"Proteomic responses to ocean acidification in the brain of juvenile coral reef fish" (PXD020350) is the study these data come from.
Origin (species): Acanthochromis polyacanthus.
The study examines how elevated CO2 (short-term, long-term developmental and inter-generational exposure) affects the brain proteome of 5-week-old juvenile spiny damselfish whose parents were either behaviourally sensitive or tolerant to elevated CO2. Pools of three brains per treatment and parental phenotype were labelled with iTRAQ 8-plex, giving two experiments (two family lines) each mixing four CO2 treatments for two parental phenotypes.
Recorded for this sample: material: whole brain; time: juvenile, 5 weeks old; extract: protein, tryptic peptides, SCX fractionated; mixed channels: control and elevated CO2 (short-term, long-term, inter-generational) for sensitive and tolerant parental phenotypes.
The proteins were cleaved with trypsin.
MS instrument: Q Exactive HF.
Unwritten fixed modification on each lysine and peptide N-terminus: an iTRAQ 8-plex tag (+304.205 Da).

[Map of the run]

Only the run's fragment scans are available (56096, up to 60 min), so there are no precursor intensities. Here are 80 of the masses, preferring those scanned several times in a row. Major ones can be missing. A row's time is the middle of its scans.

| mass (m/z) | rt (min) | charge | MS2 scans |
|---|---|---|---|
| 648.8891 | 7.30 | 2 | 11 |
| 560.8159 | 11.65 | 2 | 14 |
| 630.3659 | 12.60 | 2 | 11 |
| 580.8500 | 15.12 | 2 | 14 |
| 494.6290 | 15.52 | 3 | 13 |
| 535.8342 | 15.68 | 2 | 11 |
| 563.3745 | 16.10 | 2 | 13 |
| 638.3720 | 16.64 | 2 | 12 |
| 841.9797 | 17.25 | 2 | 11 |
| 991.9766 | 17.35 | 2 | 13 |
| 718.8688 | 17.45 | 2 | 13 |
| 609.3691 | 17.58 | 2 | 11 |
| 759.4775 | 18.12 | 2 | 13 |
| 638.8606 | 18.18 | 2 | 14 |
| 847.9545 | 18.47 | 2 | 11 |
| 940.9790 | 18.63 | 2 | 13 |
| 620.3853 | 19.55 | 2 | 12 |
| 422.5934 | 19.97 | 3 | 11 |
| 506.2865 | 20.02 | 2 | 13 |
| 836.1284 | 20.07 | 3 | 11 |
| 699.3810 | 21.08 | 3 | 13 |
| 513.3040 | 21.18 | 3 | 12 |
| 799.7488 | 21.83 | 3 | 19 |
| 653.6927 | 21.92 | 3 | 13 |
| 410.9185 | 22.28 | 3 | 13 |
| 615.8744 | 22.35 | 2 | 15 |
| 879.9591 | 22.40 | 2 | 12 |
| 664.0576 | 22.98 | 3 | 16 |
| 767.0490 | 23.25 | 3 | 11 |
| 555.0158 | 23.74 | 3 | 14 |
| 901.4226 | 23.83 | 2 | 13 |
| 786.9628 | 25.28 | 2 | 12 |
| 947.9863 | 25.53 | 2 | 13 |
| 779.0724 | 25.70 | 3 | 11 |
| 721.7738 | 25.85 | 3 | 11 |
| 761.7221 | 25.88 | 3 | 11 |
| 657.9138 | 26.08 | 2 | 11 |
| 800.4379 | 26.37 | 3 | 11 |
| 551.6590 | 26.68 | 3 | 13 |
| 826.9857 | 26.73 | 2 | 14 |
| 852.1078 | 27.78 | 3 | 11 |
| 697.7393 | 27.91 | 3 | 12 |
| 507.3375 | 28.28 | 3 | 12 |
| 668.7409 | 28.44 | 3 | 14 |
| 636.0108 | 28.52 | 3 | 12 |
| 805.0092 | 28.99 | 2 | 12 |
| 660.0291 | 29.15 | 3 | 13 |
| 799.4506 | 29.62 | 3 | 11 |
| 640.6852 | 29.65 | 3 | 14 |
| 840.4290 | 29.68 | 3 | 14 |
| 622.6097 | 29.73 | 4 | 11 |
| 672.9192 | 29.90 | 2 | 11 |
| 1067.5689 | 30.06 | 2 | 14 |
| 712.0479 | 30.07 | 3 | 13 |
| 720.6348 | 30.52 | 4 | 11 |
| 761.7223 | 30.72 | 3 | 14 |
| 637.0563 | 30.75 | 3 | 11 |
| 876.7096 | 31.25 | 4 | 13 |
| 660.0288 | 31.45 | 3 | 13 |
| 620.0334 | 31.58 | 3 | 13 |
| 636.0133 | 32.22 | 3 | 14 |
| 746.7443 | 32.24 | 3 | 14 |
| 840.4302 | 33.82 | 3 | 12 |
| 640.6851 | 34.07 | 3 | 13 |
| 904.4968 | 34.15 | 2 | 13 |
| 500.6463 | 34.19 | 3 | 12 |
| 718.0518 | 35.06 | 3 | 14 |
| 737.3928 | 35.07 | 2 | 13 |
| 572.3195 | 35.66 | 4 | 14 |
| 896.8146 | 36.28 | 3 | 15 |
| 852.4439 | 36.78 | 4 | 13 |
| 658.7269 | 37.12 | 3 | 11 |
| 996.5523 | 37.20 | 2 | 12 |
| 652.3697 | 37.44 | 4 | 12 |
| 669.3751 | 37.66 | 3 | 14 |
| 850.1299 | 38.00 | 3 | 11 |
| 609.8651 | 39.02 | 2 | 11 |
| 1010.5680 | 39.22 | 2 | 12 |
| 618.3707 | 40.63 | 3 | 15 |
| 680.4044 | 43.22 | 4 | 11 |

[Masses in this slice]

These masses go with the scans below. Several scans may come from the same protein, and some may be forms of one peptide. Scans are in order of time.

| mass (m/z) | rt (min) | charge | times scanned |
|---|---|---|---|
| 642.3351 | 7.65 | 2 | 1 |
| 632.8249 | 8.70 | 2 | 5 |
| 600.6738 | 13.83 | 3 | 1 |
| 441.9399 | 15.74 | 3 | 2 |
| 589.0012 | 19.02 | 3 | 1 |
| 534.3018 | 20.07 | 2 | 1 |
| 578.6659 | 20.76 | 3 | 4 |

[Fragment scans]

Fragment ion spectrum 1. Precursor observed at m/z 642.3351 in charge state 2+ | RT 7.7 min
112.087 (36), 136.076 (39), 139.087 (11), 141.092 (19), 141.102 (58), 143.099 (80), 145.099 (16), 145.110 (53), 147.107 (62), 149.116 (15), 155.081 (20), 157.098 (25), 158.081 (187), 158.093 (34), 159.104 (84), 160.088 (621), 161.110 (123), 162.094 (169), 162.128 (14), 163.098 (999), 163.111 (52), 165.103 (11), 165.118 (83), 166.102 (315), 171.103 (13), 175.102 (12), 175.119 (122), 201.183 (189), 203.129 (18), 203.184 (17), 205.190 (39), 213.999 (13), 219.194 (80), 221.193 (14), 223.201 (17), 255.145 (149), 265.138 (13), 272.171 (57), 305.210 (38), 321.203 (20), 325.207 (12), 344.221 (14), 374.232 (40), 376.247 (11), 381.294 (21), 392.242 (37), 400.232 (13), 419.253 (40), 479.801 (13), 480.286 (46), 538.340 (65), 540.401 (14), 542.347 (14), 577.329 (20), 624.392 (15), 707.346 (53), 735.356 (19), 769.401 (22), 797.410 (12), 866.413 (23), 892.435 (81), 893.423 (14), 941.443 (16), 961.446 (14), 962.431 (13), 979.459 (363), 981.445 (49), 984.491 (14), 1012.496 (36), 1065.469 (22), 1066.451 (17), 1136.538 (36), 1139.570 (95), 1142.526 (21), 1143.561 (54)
Marked peaks: y1 at 175.119, y2 at 272.171, y4 at 400.232, y7 at 707.346, y9 at 892.435, b1 at 392.242, b3 at 577.329, b5 at 797.410, b8 at 1012.496, y1-NH3 at 158.093, y2-NH3 at 255.145, R-NH3 immonium at 112.087, Y immonium at 136.076, cleaved tag at 305.210
Proposed peptide: SGQGYSGAPR (prob. 0.90)
From: Signal-induced proliferation-associated 1 like 1 (A0A3Q1FJ46)

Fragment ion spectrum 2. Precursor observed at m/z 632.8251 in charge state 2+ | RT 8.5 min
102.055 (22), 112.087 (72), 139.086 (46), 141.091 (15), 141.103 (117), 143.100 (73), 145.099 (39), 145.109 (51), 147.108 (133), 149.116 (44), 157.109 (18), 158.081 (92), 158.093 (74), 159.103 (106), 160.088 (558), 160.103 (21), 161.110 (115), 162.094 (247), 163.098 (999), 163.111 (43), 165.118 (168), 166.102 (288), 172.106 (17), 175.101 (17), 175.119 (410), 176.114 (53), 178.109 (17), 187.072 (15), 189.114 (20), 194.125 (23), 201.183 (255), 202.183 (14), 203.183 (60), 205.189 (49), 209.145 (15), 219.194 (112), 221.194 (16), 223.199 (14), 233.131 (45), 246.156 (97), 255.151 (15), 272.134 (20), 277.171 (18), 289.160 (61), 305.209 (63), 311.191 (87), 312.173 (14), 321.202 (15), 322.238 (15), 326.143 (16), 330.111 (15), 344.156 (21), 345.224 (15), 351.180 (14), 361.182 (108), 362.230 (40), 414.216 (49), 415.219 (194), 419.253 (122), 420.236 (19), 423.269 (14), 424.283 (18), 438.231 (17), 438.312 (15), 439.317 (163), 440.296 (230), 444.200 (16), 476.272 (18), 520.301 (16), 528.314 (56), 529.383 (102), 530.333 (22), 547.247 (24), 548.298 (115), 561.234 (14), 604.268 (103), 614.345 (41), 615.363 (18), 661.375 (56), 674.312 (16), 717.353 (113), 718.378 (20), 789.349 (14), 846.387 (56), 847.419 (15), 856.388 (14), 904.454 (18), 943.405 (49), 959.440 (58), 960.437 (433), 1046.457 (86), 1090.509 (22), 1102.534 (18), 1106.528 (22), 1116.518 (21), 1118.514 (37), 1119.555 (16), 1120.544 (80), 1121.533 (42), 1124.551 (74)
Marked peaks: y1 at 175.119, y3 at 361.182, y5 at 547.247, y6 at 604.268, y7 at 717.353, y8 at 846.387, b1 at 419.253, b2 at 548.298, b3 at 661.375, y1-H2O at 157.109, y1-NH3 at 158.093, y3-NH3 at 344.156, a2 at 520.301, E immonium at 102.055, R-NH3 immonium at 112.087
Proposed peptide: NEIGGEGER (prob. 0.99)
From: Signal-induced proliferation-associated 1 like 1 (A0A3Q1FJ46)

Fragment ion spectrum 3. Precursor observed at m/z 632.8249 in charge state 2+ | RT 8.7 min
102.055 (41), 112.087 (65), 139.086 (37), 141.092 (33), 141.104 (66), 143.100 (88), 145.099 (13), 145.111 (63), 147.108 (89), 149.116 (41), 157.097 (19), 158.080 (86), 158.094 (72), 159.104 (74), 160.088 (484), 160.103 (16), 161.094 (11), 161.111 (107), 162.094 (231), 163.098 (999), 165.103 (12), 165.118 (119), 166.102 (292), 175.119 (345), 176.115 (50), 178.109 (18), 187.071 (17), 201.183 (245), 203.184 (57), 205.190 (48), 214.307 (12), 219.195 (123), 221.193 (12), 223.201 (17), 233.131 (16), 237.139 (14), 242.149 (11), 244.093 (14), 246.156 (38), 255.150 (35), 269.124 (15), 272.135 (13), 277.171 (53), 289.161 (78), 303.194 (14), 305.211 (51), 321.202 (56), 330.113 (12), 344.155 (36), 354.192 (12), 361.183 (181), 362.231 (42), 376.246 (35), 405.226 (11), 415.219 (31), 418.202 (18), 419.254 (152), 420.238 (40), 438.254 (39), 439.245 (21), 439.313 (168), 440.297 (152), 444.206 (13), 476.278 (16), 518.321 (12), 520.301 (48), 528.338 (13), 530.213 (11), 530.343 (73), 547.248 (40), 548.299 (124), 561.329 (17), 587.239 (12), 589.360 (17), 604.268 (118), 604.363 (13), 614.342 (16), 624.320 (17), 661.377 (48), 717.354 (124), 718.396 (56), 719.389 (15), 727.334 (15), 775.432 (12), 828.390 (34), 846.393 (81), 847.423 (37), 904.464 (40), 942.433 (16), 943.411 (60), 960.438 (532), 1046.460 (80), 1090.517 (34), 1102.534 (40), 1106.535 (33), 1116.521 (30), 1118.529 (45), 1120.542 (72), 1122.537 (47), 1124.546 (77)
The same precursor as scan 2 and at about the same time. Shared peaks include scan 2's b2, b3, y1, y3, y5, y6, y7 and y8.
Marked peaks: y1 at 175.119, y3 at 361.183, y5 at 547.248, y6 at 604.268, y7 at 717.354, y8 at 846.393, b1 at 419.254, b2 at 548.299, b3 at 661.377, b4 at 718.396, b5 at 775.432, b6 at 904.464, b8 at 1090.517, y1-NH3 at 158.094, y3-NH3 at 344.155, y5-NH3 at 530.213, y6-NH3 at 587.239, y8-H2O at 828.390, a2 at 520.301, parent-NH3²⁺ at 624.320, internal GGE at 244.093, E immonium at 102.055, R-NH3 immonium at 112.087, cleaved tag at 305.211
Proposed peptide: NEIGGEGER (prob. 0.99)
From: Signal-induced proliferation-associated 1 like 1 (A0A3Q1FJ46)

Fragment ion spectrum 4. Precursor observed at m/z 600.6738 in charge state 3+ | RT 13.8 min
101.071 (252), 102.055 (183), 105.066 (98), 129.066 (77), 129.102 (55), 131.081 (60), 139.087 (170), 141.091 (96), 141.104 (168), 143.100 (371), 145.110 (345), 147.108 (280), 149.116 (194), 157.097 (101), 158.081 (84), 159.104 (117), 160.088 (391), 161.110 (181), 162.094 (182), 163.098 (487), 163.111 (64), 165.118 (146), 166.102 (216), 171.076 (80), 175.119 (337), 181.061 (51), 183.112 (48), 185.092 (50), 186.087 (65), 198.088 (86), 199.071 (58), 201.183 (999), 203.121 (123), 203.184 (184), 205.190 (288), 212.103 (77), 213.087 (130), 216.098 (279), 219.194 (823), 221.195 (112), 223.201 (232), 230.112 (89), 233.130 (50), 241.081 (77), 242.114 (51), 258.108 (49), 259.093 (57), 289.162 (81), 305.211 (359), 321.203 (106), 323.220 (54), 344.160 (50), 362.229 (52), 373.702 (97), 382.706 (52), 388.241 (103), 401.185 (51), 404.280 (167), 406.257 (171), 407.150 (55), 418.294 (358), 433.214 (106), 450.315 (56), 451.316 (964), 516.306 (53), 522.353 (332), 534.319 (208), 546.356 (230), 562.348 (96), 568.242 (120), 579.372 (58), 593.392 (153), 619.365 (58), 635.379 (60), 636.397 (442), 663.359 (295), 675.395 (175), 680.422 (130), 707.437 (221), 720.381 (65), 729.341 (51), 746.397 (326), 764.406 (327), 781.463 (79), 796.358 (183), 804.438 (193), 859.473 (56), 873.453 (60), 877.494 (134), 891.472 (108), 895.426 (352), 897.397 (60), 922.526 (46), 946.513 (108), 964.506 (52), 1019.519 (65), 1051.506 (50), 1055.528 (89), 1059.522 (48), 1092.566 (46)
Marked peaks: y1 at 451.316, y2 at 522.353, y3 at 593.392, y4 at 680.422, y5 at 781.463, b1 at 418.294, b2 at 546.356, b3 at 675.395, b4 at 804.438, b5 at 891.472, b6 at 1019.519, b5-H2O at 873.453, Q immonium at 101.071, E immonium at 102.055, cleaved tag at 305.211
Proposed peptide: LQEESQTSAAK (prob. 0.90)
From: Signal-induced proliferation-associated 1 like 1 (A0A3Q1FJ46)
Probable co-eluting peptide: TQETLSQAGQK [z=3] - b2 at 534.319, y2 at 579.372, y3 at 636.397, b3 at 663.359, y4 at 707.437, b4 at 764.406, b5 at 877.494, y6 at 922.526

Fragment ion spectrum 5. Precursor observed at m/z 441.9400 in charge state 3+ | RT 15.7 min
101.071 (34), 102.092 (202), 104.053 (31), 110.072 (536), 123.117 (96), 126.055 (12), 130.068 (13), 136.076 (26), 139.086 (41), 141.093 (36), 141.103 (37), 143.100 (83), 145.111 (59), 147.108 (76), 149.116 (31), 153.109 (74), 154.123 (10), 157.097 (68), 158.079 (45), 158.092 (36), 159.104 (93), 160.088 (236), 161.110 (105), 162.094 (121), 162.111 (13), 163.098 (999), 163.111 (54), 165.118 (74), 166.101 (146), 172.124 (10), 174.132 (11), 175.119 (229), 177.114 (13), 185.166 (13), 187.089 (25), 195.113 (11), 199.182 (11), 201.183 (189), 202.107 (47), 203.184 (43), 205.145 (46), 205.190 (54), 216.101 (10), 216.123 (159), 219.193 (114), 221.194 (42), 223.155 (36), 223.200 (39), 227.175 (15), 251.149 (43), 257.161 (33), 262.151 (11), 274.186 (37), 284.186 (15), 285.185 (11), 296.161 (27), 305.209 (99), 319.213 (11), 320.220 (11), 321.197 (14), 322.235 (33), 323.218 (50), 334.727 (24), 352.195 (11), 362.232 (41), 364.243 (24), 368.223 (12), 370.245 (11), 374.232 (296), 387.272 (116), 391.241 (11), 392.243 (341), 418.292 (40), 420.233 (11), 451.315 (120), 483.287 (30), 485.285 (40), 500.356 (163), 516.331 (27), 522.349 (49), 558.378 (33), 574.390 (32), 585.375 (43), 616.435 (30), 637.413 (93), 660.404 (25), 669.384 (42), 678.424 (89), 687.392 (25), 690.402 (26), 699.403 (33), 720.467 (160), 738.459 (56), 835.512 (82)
Marked peaks: y1 at 175.119, y2 at 274.186, y3 at 387.272, y4 at 500.356, y5 at 637.413, y5²⁺ at 319.213, y6 at 738.459, y7 at 835.512, b1 at 392.243, b4 at 687.392, y1-NH3 at 158.092, y2-NH3 at 257.161, y3-NH3 at 370.245, b4-H2O at 669.384, a1 at 364.243, internal PPT at 296.161, internal THL at 352.195, H immonium at 110.072, cleaved tag at 305.209
Proposed peptide: SPPTHLLVR (prob. 0.99)
From: Signal-induced proliferation-associated 1 like 1 (A0A3Q1FJ46)

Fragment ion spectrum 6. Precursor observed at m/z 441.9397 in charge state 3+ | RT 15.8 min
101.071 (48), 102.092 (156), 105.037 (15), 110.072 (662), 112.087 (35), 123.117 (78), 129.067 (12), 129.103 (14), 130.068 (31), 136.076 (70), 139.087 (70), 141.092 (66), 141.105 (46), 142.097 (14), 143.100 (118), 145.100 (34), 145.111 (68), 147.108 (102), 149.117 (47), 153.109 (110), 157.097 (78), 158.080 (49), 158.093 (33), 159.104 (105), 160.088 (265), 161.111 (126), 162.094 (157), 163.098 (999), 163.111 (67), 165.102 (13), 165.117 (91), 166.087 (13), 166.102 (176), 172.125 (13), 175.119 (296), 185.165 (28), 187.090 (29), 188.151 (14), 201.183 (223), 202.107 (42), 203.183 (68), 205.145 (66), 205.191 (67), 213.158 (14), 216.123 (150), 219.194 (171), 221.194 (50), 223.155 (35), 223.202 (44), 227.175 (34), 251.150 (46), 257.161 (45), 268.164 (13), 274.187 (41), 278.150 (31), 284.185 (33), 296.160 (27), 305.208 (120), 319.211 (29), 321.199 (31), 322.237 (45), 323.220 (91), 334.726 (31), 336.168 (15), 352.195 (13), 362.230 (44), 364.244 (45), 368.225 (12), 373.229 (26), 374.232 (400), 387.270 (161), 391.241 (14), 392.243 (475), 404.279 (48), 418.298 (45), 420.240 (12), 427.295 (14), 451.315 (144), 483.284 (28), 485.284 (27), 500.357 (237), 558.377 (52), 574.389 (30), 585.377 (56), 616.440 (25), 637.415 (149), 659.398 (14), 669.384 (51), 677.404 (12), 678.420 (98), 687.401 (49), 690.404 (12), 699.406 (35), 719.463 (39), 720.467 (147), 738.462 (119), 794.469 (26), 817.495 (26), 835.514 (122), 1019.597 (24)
The same precursor as scan 5 and at about the same time. Shared peaks include that scan's y1, y2, y3, y4, y5, y5²⁺, y6 and y7.
Marked peaks: y1 at 175.119, y2 at 274.187, y3 at 387.270, y4 at 500.357, y5 at 637.415, y5²⁺ at 319.211, y6 at 738.462, y7 at 835.514, b1 at 392.243, b4 at 687.401, y1-NH3 at 158.093, y2-NH3 at 257.161, b4-H2O at 669.384, a4 at 659.398, internal PPT-H2O at 278.150, internal PPT at 296.160, internal PTH at 336.168, H immonium at 110.072, R-NH3 immonium at 112.087
Proposed peptide: SPPTHLLVR (prob. 0.99)
From: Signal-induced proliferation-associated 1 like 1 (A0A3Q1FJ46)

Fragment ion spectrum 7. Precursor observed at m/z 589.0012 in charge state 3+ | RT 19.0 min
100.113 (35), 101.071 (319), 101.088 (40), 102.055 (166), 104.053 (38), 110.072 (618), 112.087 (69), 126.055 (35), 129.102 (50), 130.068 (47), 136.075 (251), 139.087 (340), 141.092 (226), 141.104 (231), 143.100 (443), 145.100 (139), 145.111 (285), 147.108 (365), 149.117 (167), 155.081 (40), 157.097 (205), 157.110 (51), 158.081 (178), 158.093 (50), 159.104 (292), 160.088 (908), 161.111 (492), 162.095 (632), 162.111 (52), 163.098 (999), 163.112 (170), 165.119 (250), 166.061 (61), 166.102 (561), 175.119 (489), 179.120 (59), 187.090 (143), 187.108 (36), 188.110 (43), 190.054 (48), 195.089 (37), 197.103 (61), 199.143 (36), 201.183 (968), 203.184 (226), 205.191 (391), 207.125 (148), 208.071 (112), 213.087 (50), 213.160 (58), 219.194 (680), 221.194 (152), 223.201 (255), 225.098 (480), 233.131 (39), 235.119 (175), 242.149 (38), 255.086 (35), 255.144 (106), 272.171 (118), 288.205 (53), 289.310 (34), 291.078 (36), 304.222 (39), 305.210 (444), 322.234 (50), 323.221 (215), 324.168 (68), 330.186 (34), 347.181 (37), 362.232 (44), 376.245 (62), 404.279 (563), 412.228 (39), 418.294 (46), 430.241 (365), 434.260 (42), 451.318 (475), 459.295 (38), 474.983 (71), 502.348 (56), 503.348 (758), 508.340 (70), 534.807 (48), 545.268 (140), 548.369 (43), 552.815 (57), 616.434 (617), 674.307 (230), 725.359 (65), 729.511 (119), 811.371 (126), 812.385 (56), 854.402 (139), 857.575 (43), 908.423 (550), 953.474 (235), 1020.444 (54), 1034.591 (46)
Marked peaks: y1 at 175.119, y2 at 272.171, y4 at 430.241, y5 at 545.268, y6 at 674.307, y7 at 811.371, y8 at 908.423, b1 at 404.279, b2 at 503.348, b3 at 616.434, b4 at 729.511, b5 at 857.575, y1-H2O at 157.110, y1-NH3 at 158.093, y2-NH3 at 255.144, y4-H2O at 412.228, Q immonium at 101.071, E immonium at 102.055, H immonium at 110.072, R-NH3 immonium at 112.087, cleaved tag at 305.210
Proposed peptide: VVIIQPHEDGTPR (prob. 0.99)
From: a variant or close relative of Signal-induced proliferation-associated 1 like 1 (A0A3Q1FJ46)

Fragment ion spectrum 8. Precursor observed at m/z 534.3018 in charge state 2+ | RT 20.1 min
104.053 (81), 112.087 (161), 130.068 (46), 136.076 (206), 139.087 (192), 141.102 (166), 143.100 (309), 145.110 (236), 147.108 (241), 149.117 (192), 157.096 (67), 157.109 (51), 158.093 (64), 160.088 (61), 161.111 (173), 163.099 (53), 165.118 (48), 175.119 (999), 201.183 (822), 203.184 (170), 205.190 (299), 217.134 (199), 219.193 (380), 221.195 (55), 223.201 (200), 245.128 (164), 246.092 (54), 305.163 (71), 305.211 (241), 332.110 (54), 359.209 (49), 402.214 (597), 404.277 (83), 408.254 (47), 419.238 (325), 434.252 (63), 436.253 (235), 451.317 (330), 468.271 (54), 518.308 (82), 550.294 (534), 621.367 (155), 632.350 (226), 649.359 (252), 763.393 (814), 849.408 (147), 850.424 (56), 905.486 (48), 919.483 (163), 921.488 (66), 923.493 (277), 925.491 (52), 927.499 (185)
Marked peaks: y1 at 175.119, y3 at 419.238, y4 at 518.308, y6 at 632.350, b1 at 436.253, b3 at 550.294, b4 at 649.359, y1-H2O at 157.109, y1-NH3 at 158.093, y3-NH3 at 402.214, a1 at 408.254, a4 at 621.367, M immonium at 104.053, R-NH3 immonium at 112.087, cleaved tag at 305.211
Proposed peptide: MGGVMLR (prob. 0.85) / something else (prob. 0.15)
From: Glucocorticoid modulatory element binding protein 1 (A0A3Q1FK97)

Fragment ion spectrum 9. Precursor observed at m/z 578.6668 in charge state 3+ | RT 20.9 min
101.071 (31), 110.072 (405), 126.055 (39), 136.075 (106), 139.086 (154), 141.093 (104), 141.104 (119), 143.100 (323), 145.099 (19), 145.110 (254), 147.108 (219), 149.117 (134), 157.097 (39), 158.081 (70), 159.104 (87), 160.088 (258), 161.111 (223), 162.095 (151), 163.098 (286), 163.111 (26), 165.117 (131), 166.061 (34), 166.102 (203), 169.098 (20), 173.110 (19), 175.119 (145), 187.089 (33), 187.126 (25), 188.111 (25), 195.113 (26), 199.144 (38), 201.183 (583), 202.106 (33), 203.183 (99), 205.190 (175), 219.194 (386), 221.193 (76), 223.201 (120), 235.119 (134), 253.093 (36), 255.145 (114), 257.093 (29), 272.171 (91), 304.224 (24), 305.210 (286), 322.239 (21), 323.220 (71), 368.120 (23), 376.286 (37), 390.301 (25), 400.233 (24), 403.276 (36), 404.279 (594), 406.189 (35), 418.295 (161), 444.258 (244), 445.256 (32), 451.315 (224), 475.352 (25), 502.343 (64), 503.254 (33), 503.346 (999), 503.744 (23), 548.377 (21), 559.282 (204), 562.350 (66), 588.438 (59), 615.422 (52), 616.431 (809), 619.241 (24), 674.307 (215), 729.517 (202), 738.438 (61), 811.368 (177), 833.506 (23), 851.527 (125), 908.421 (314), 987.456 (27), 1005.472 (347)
Marked peaks: y1 at 175.119, y2 at 272.171, y4 at 444.258, y5 at 559.282, y6 at 674.307, y7 at 811.368, y7²⁺ at 406.189, y8 at 908.421, y9 at 1005.472, b1 at 404.279, b2 at 503.346, b3 at 616.431, b4 at 729.517, y2-NH3 at 255.145, y9-H2O at 987.456, a1 at 376.286, a2 at 475.352, a3 at 588.438, internal PP at 195.113, internal PH at 235.119, internal HD at 253.093, internal HDD at 368.120, internal IPPH at 445.256, H immonium at 110.072, cleaved tag at 305.210
Proposed peptide: VVIIPPHDDATPR (prob. 0.99)
From: Signal-induced proliferation-associated 1 like 1 (A0A3Q1FJ46)

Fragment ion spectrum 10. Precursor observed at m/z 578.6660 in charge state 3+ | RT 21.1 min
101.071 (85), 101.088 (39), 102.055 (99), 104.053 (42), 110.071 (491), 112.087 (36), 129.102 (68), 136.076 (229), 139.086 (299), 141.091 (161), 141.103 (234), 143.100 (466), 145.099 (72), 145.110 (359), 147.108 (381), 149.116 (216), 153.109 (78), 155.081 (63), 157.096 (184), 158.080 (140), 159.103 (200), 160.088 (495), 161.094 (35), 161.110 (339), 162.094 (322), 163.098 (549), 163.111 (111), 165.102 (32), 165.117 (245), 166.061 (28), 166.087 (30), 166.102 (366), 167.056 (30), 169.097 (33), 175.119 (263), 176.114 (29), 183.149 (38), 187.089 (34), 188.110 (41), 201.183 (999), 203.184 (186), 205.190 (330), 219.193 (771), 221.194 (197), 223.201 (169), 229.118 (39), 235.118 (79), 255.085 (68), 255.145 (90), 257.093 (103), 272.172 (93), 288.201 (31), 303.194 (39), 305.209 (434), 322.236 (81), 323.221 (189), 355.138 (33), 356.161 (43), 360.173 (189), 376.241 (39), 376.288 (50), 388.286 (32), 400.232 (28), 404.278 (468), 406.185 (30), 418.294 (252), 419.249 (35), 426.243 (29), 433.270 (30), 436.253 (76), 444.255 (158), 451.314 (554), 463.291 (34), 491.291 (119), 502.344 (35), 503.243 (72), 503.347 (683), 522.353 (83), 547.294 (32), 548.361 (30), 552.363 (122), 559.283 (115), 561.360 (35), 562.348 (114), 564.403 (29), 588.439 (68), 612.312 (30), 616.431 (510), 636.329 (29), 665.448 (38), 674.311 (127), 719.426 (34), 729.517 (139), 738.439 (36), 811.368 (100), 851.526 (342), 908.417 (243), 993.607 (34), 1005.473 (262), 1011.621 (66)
Same precursor as scan 9 and at about the same time. Recurring here: that scan's y2, y4, y5, y6, y7, y7²⁺, y8 and y9.
Marked peaks: y1 at 175.119, y2 at 272.172, y4 at 444.255, y5 at 559.283, y6 at 674.311, y7 at 811.368, y7²⁺ at 406.185, y8 at 908.417, y9 at 1005.473, y9²⁺ at 503.243, b1 at 404.278, b2 at 503.347, b3 at 616.431, b4 at 729.517, y2-NH3 at 255.145, y4-H2O at 426.243, a1 at 376.288, a3 at 588.439, H immonium at 110.071, R-NH3 immonium at 112.087
Proposed peptide: VVIIPPHDDATPR (prob. 0.99)
From: Signal-induced proliferation-associated 1 like 1 (A0A3Q1FJ46)

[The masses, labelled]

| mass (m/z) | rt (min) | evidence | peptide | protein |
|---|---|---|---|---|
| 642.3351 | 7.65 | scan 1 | SGQGYSGAPR | Signal-induced proliferation-associated 1 like 1 (A0A3Q1FJ46) |
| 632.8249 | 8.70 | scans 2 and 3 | NEIGGEGER | Signal-induced proliferation-associated 1 like 1 (A0A3Q1FJ46) |
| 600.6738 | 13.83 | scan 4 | LQEESQTSAAK | Signal-induced proliferation-associated 1 like 1 (A0A3Q1FJ46) |
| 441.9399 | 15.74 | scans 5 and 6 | SPPTHLLVR | Signal-induced proliferation-associated 1 like 1 (A0A3Q1FJ46) |
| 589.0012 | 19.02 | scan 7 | VVIIQPHEDGTPR | a variant or close relative of Signal-induced proliferation-associated 1 like 1 (A0A3Q1FJ46) |
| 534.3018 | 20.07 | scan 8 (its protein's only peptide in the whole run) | MGGVMLR | Glucocorticoid modulatory element binding protein 1 (A0A3Q1FK97) (rests on one peptide) |
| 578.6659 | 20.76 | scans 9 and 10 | VVIIPPHDDATPR | Signal-induced proliferation-associated 1 like 1 (A0A3Q1FJ46) |

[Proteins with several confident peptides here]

- Scans 1, 2, 3, 4, 5, 6, 7, 9 and 10: 6 peptides of Signal-induced proliferation-associated 1 like 1 (A0A3Q1FJ46) or of its close relatives.